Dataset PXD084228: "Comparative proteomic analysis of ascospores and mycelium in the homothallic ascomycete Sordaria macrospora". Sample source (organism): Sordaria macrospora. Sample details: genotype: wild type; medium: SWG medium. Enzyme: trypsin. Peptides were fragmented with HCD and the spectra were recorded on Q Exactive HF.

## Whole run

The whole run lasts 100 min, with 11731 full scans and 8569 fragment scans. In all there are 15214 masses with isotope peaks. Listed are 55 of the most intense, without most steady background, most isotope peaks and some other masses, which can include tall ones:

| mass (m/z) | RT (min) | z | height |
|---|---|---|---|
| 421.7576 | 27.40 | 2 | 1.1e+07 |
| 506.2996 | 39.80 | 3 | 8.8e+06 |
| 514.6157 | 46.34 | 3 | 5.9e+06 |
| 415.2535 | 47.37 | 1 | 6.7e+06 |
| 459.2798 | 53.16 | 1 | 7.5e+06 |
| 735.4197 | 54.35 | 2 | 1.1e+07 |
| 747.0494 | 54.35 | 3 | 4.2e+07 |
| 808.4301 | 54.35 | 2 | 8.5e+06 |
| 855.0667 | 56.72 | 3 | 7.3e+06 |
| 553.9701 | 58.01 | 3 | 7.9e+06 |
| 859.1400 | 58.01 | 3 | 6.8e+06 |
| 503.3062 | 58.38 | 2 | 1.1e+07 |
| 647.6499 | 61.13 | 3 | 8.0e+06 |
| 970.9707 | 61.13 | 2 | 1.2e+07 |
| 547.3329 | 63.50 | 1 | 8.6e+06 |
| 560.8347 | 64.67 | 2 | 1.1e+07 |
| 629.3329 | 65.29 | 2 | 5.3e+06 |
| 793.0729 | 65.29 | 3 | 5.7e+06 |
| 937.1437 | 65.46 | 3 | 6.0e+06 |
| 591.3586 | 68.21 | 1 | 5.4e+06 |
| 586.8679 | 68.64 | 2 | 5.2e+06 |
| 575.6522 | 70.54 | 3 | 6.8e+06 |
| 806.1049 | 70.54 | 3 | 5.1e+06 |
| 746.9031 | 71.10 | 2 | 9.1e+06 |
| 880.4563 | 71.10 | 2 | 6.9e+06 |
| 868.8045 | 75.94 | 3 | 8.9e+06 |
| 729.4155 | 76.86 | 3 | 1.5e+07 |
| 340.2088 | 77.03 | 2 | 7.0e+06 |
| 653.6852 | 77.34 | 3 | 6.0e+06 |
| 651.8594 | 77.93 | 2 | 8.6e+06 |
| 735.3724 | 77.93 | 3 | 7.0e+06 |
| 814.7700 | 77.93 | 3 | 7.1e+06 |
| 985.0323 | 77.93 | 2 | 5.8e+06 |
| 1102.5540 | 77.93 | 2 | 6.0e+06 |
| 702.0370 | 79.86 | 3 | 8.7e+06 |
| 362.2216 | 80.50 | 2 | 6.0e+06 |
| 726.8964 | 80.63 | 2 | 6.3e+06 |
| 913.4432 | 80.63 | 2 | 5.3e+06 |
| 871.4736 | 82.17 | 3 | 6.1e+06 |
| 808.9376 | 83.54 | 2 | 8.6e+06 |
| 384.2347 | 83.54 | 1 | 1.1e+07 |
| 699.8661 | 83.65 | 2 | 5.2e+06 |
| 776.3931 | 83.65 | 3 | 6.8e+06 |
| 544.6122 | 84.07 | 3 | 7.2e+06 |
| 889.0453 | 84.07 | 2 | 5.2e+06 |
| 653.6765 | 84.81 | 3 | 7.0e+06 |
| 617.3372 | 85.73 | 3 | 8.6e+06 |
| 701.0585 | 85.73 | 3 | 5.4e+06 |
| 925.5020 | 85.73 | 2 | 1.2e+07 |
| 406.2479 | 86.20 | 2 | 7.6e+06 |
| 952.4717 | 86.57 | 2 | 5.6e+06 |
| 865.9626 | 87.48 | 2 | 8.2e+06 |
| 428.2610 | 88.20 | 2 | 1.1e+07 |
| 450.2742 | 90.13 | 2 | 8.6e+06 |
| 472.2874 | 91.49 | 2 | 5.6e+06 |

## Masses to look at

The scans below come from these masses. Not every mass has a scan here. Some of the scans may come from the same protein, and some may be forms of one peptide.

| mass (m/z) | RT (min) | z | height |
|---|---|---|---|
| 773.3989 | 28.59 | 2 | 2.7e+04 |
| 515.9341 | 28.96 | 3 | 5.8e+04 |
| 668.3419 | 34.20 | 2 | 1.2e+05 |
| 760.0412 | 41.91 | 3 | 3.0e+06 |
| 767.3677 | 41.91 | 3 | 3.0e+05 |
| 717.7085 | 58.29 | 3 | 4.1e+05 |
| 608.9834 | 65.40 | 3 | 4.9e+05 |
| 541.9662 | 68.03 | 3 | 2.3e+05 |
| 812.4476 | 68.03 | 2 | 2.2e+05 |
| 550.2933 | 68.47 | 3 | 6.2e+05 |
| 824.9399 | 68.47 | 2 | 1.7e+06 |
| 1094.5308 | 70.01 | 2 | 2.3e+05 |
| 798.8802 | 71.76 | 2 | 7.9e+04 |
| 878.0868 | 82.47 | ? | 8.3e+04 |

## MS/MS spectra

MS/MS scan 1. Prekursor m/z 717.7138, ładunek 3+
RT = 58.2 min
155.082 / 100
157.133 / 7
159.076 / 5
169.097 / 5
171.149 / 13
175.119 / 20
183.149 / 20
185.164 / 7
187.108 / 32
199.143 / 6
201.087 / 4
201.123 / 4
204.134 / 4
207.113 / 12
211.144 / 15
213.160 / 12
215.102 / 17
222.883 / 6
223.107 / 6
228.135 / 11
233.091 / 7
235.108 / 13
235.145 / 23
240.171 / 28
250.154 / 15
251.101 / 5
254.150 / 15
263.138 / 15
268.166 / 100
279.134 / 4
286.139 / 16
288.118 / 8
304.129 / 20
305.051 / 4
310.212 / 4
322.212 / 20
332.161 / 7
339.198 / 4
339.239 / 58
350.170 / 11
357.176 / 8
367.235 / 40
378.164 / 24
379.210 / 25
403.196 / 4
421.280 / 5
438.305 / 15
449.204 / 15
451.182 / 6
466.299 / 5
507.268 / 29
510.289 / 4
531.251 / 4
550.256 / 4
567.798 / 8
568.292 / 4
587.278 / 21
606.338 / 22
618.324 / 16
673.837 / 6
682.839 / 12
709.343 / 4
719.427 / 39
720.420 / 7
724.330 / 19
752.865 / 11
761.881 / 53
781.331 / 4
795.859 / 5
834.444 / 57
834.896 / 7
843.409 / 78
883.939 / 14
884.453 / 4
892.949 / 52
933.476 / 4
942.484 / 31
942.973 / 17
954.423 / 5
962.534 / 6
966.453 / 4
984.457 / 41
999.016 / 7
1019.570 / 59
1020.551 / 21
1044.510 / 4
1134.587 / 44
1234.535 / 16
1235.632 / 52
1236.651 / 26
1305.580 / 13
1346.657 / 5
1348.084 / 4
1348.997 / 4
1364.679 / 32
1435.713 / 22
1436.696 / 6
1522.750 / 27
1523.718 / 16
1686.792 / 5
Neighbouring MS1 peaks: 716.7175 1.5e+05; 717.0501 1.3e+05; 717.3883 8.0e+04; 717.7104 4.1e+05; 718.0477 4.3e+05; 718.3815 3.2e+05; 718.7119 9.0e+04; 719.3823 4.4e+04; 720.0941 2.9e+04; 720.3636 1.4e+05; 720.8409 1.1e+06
Shortlist:
* GPLVVYSAETDGKDLVQGFR (0.90)
Protein: Large ribosomal subunit protein uL4 C-terminal domain-containing protein (SMACR_02606, A0A8S9A057)
Explained peaks:
155.08  b2
159.08  int. SA
171.15  int. VV-CO
175.12  y1
183.15  int. PL-CO
185.16  int. LV-CO
199.14  int. VV
201.09  int. AE
211.14  int. PL
213.16  int. LV
223.11  int. YS-CO
228.14  int. VQ
233.09  int. YS-H2O
235.15  int. VY-CO
240.17  a3
250.15  b3-H2O
251.10  int. YS
263.14  int. VY
268.17  b3
288.12  int. SAE
310.21  int. PLV
332.16  int. VYS-H2O
339.24  a4
350.17  int. VYS
367.24  b4
379.21  y3
438.31  a5
451.18  int. YSAE
466.30  b5
507.27  y4
510.29  y9++
567.80  y10++
606.34  y5
618.32  y11++
673.84  y12-H2O++
682.84  y12++
719.43  y6
752.87  y14-H2O++
761.88  y14++
834.44  y7
834.90  y15-NH3++
843.41  y15++
883.94  y16-H2O++
892.95  y16++
933.48  y17-H2O++
942.48  y17++
962.53  y8
999.02  y18++
1019.57  y9
1134.59  y10
1235.63  y11
1346.66  y12-H2O
1364.68  y12
1435.71  y13
1522.75  y14

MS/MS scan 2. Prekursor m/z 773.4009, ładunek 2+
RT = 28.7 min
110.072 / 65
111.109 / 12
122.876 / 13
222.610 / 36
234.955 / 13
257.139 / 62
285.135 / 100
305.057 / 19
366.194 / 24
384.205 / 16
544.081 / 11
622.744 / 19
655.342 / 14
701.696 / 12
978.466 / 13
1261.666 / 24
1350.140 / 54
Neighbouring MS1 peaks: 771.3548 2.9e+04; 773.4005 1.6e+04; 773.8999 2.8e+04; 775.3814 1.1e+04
Shortlist:
* HFVALSTNEAEVTK (0.60)
Protein: Glucose-6-phosphate isomerase (SMACR_00816, A0A8S9A3C7), if the peptide is right
Explained peaks:
110.07  imm(H)
257.14  a2
285.14  b2
366.19  b3-H2O
384.21  b3
978.47  y9
1261.67  y12

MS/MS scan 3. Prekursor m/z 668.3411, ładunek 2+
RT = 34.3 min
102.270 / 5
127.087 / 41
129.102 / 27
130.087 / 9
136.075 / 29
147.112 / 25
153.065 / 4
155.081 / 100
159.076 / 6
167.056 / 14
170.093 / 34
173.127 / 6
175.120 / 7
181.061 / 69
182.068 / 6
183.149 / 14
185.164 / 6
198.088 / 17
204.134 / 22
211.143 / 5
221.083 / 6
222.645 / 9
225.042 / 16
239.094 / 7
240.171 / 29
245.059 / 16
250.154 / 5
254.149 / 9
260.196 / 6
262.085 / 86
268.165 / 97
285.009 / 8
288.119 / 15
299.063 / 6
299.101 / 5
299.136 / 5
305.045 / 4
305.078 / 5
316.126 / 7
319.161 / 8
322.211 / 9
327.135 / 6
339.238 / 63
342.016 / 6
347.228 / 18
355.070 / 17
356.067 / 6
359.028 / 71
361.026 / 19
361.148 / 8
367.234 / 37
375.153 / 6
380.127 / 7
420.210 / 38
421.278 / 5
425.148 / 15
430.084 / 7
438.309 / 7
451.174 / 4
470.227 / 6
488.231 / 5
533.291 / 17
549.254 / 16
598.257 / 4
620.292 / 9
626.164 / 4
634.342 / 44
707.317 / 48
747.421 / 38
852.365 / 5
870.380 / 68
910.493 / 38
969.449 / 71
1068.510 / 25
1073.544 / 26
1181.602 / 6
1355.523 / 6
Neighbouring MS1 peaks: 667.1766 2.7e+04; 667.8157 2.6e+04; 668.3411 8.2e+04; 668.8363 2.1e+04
Compared with scan 1, this peptide measures about 815.45 Da lighter. Shared peaks include scan 1's b2, b3 and b4.
Shortlist:
* GPLVVYSAETDGK (0.99)
Protein: Large ribosomal subunit protein uL4 C-terminal domain-containing protein (SMACR_02606, A0A8S9A057)
Explained peaks:
127.09  a2
129.10  y1-H2O
130.09  y1-NH3
136.08  imm(Y)
147.11  y1
155.08  b2
159.08  int. SA
183.15  int. PL-CO
204.13  y2
211.14  int. PL
240.17  a3
250.15  b3-H2O
268.17  b3
288.12  int. SAE
319.16  y3
339.24  a4
367.23  b4
420.21  y4
549.25  y5
620.29  y6
707.32  y7
852.37  y8-H2O
870.38  y8
969.45  y9
1068.51  y10
1181.60  y11

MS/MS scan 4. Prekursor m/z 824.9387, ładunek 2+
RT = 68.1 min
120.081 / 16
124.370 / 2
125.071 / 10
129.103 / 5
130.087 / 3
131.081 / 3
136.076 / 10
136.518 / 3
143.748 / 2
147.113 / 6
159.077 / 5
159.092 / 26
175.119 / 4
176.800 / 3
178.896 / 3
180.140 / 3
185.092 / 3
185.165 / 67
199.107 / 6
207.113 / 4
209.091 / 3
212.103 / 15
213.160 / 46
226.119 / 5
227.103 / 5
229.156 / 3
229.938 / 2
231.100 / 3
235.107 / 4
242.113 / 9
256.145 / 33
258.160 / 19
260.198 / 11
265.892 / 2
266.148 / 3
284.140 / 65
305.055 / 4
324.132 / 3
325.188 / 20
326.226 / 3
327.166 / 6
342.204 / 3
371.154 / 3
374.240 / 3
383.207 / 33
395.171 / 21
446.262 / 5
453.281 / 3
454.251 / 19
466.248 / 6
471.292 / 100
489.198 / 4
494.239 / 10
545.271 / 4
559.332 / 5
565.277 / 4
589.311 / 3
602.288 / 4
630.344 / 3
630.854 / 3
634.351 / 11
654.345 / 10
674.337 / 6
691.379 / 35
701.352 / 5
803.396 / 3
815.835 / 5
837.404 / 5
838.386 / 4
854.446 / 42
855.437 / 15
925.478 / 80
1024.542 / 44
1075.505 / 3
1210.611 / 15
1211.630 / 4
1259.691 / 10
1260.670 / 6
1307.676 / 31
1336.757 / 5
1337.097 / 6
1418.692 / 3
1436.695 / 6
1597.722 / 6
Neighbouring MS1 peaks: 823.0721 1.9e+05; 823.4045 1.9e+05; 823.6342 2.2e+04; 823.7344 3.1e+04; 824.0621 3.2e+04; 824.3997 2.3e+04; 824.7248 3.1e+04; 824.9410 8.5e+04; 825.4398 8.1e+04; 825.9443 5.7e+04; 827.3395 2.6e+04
Shortlist:
* IVEPWVAYGYPNLK (0.99)
Protein: 60S ribosomal protein L7 (SMACR_02108, A0A8S8ZG88)
Explained peaks:
129.10  y1-H2O
130.09  y1-NH3
136.08  imm(Y)
147.11  y1
159.09  imm(W)
185.17  a2
199.11  int. EP-CO
207.11  int. AY-CO
209.09  int. EP-H2O
212.10  int. PN
213.16  b2
227.10  int. EP
235.11  int. AY
256.15  int. PW-CO
260.20  y2
284.14  int. PW
325.19  int. PNL
342.20  b3
374.24  y3
383.21  int. PWV
453.28  y4-H2O
471.29  y4
634.35  y5
654.35  y11++
691.38  y6
837.40  y7-NH3
854.45  y7
925.48  y8
1024.54  y9
1210.61  y10
1307.68  y11
1418.69  y12-H2O

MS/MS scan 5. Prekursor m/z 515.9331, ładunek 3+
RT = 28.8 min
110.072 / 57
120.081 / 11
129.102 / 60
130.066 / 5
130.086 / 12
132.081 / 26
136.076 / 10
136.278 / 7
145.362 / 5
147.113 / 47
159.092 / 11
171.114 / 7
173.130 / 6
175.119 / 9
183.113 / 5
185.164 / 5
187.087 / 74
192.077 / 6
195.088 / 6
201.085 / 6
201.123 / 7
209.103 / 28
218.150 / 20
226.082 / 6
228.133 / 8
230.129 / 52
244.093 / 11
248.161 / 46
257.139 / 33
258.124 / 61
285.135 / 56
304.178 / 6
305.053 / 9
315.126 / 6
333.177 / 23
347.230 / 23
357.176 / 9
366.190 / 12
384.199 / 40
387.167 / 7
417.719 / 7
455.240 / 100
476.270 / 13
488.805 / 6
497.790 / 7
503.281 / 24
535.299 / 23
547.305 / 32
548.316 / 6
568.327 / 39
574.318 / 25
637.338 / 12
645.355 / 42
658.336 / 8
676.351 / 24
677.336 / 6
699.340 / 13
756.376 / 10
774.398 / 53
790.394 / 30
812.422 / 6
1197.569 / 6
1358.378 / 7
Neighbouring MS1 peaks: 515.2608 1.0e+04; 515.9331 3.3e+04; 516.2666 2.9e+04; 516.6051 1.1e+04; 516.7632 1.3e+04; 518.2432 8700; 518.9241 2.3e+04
Shortlist:
* HFVALSTNEAEVTK (0.99)
Protein: Glucose-6-phosphate isomerase (SMACR_00816, A0A8S9A3C7)
Explained peaks:
110.07  imm(H)
120.08  imm(F)
129.10  y1-H2O
130.09  y1-NH3
147.11  y1
171.11  int. VA
173.13  int. LS-CO
183.11  int. LS-H2O
201.09  int. EA
201.12  int. LS
226.08  int. NE-H2O
230.13  y4-NH3++
244.09  int. NE
248.16  y2
257.14  a2
285.14  b2
347.23  y3
366.19  b3-H2O
384.20  b3
455.24  b4
476.27  y4
547.31  y5
568.33  b5
637.34  b6-H2O
658.34  y6-H2O
676.35  y6
790.39  y7

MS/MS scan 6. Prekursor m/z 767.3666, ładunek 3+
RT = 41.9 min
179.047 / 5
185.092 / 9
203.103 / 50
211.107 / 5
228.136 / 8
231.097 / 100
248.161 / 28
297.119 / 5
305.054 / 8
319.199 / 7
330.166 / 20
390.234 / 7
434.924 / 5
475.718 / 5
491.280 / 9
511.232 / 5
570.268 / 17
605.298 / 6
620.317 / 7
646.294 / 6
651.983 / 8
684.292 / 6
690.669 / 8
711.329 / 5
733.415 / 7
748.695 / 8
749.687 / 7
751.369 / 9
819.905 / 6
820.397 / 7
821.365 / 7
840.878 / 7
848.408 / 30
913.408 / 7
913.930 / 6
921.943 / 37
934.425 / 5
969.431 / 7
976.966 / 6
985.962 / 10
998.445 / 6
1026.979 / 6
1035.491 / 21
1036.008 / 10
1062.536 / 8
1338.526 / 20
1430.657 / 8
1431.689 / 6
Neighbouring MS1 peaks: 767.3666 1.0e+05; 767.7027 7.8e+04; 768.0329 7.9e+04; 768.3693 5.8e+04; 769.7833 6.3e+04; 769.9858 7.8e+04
Shortlist: not identified

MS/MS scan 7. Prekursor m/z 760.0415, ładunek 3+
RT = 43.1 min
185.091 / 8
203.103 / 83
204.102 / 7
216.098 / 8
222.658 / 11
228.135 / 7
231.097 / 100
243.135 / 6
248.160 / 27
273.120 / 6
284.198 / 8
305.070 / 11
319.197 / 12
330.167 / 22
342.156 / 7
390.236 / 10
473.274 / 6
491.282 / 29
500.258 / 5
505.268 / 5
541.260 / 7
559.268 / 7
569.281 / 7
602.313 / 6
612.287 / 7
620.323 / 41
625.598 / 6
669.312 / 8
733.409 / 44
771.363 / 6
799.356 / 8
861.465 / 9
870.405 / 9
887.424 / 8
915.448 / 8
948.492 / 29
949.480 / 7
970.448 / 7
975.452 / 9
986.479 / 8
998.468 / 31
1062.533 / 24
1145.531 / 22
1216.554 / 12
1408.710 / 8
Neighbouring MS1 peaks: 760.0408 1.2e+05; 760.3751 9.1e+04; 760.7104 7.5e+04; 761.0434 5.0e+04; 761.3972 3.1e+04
Shortlist:
* TEVQFGHAGAFANSQLETAATK (0.99)
Protein: ATP citrate synthase (acl1, A0A8S8ZNB4)
Explained peaks:
203.10  a2
216.10  int. SQ
228.14  int. VQ
231.10  b2
243.14  int. LE
248.16  y2
273.12  int. ANS
319.20  y3
330.17  b3
342.16  int. FGH
390.24  y4
473.27  y5-H2O
491.28  y5
602.31  y6-H2O
620.32  y6
733.41  y7
861.47  y8
870.41  b8
948.49  y9
998.47  b10
1062.53  y10
1145.53  b11
1216.55  b12
1408.71  y14

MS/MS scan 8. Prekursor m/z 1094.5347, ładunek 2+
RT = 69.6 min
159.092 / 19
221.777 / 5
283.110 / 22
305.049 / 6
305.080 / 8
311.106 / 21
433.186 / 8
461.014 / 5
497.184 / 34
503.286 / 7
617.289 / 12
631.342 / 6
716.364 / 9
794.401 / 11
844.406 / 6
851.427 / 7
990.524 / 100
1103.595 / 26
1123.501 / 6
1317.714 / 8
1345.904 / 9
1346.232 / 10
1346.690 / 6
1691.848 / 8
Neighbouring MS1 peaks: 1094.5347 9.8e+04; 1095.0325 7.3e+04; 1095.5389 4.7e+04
Shortlist:
* M[+15.9949]YWGTSETLLPVYQEVQK (0.90)
Protein: ATP citrate synthase (acl1, A0A8S8ZNB4)
Explained peaks:
159.09  imm(W)
283.11  a2
311.11  b2
433.19  b3-CH4SO
497.18  b3
503.29  y4
617.29  int. PVYQE
631.34  y5
716.36  int. PVYQEV
794.40  y6
990.52  y8
1103.60  y9

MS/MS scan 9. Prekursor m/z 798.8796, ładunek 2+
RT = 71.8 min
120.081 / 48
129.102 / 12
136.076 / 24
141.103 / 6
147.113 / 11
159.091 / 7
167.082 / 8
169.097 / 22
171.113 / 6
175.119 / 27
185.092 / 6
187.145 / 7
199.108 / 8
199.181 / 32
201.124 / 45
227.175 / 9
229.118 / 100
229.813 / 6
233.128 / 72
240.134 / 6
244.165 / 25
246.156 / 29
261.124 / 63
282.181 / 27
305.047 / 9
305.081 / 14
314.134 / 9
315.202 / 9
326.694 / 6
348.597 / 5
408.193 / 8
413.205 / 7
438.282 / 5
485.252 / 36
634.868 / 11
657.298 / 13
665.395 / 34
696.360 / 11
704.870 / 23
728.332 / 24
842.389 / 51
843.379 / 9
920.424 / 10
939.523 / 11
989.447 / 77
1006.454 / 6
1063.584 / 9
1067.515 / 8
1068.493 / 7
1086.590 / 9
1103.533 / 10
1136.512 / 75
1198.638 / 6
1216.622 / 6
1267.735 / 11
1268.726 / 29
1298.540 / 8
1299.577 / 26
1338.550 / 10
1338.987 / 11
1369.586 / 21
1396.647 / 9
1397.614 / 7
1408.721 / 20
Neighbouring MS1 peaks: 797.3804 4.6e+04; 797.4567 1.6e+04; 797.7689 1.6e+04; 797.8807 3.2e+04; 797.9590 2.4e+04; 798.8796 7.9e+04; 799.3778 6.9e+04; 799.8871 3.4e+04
Shortlist:
* ISPYFFNAGDFYR (0.99)
Protein: Orotate phosphoribosyltransferase (URA5, P18904)
Explained peaks:
120.08  imm(F)
136.08  imm(Y)
175.12  y1
201.12  b2
408.19  int. PYF
485.25  y3
657.30  y5
728.33  y6
842.39  y7
989.45  y8
1136.51  y9
1299.58  y10
1396.65  y11

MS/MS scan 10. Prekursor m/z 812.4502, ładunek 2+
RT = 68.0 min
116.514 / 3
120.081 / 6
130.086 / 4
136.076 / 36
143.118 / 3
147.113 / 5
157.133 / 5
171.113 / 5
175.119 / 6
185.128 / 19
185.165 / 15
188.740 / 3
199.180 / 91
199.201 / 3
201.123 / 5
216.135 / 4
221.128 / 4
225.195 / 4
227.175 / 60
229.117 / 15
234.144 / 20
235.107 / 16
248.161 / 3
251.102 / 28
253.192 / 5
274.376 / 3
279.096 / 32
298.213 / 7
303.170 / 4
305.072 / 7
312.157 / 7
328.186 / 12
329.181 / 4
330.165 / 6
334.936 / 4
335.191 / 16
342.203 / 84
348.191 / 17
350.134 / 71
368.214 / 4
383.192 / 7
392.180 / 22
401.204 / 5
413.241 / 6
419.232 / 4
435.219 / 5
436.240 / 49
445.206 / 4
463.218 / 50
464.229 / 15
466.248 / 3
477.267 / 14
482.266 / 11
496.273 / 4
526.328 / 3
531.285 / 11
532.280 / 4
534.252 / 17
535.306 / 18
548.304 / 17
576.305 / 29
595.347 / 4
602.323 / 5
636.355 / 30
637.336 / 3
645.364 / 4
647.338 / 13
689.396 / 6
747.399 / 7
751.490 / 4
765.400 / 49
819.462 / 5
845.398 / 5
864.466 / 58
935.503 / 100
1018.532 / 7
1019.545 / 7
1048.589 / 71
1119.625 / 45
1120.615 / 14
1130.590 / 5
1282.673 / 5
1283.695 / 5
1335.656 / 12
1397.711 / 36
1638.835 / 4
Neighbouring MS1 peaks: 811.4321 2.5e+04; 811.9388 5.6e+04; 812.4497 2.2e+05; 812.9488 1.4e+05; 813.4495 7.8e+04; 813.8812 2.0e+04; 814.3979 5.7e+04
Shortlist:
* LLDYALAVETVTTSK (0.99)
Protein: ATP citrate synthase (acl1, A0A8S8ZNB4)
Explained peaks:
130.09  y1-NH3
136.08  imm(Y)
143.12  int. AV-CO
147.11  y1
157.13  int. AL-CO
171.11  int. AV
185.13  int. AL
199.18  a2
201.12  int. TV
216.14  y2-H2O
227.18  b2
229.12  int. LD
234.14  y2
235.11  int. YA
251.10  int. DY-CO
279.10  int. DY
312.16  int. VET-H2O
330.17  int. VET
335.19  y3
342.20  b3
348.19  int. YAL
350.13  int. DYA
392.18  int. LDY
401.20  int. AVET
413.24  int. LAVE
436.24  y4
463.22  int. LDYA
535.31  y5
548.30  a5
576.31  b5
636.36  y6
765.40  y7
864.47  y8
935.50  y9
1048.59  y10
1119.63  y11
1282.67  y12
1397.71  y13

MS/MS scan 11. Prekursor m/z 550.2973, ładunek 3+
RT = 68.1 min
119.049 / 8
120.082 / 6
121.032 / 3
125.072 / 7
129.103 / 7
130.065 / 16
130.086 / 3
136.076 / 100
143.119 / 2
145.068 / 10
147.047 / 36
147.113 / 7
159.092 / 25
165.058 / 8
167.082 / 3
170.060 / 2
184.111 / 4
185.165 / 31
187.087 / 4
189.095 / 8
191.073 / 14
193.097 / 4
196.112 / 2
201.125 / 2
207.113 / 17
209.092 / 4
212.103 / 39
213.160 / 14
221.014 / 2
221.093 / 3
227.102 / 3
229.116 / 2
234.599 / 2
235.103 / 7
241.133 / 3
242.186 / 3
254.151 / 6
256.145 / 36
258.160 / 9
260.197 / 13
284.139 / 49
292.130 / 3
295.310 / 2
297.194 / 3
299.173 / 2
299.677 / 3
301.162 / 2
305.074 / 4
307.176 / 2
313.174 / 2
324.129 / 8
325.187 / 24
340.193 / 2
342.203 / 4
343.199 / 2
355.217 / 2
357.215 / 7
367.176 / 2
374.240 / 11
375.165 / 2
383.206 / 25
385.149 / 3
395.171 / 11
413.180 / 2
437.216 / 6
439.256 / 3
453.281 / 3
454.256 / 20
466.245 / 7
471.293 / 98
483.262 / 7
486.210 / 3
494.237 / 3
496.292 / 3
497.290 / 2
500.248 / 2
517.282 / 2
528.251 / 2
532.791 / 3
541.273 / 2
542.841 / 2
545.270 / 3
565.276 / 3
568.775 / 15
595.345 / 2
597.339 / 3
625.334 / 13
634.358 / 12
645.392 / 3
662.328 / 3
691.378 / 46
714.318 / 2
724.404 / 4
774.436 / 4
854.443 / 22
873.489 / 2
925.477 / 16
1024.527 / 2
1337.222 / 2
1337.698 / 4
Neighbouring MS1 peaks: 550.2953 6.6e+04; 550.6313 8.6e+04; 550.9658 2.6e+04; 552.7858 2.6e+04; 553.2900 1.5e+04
The same neutral mass as scan 4, in a different charge state and at about the same time. The peaks in common include scan 4's y1, y2, y3, y4, y5, y6, y7 and y8.
Shortlist:
* IVEPWVAYGYPNLK (0.99)
Protein: 60S ribosomal protein L7 (SMACR_02108, A0A8S8ZG88)
Explained peaks:
129.10  y1-H2O
130.09  y1-NH3
136.08  imm(Y)
147.11  y1
159.09  imm(W)
185.17  a2
193.10  int. YG-CO
201.13  int. VE-CO
209.09  int. EP-H2O
212.10  int. PN
213.16  b2
221.09  int. YG
227.10  int. EP
229.12  int. VE
242.19  y2-H2O
256.15  int. PW-CO
260.20  y2
284.14  int. PW
292.13  int. AYG
325.19  int. PNL
342.20  b3
357.22  y3-NH3
374.24  y3
375.17  int. YPN
383.21  int. PWV
395.17  int. EPW-H2O
413.18  int. EPW
439.26  b4
453.28  y4-H2O
471.29  y4
597.34  a5
625.33  b5
634.36  y5
691.38  y6
724.40  b6
854.44  y7
925.48  y8

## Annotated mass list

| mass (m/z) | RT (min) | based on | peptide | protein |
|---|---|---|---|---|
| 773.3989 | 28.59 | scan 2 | HFVALSTNEAEVTK (uncertain) | Glucose-6-phosphate isomerase (A0A8S9A3C7), if the peptide is right |
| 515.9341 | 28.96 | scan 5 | HFVALSTNEAEVTK | Glucose-6-phosphate isomerase (A0A8S9A3C7) |
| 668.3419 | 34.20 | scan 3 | GPLVVYSAETDGK | Large ribosomal subunit protein uL4 C-terminal domain-containing protein (A0A8S9A057) |
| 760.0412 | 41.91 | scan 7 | TEVQFGHAGAFANSQLETAATK | acl1 |
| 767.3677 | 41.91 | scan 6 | no label | - |
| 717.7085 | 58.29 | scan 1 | GPLVVYSAETDGKDLVQGFR | Large ribosomal subunit protein uL4 C-terminal domain-containing protein (A0A8S9A057) |
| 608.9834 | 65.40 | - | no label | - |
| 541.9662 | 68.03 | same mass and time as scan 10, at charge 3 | LLDYALAVETVTTSK | acl1 |
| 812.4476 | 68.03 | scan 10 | LLDYALAVETVTTSK | acl1 |
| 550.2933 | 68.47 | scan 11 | IVEPWVAYGYPNLK | 60S ribosomal protein L7 (A0A8S8ZG88) |
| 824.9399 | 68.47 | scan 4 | IVEPWVAYGYPNLK | 60S ribosomal protein L7 (A0A8S8ZG88) |
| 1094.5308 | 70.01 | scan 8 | M[+15.9949]YWGTSETLLPVYQEVQK | acl1 |
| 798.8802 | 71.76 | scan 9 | ISPYFFNAGDFYR | URA5 |
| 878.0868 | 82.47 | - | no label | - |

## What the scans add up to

- Scans 1 and 3: 2 peptides of Large ribosomal subunit protein uL4 C-terminal domain-containing protein (SMACR_02606, A0A8S9A057). These scans cover residues 206-225 of its 361 residues.
- Scans 7, 8 and 10: 3 peptides of ATP citrate synthase (acl1, A0A8S8ZNB4). These scans cover residues 101-118, 314-335 and 563-577 of its 674 residues.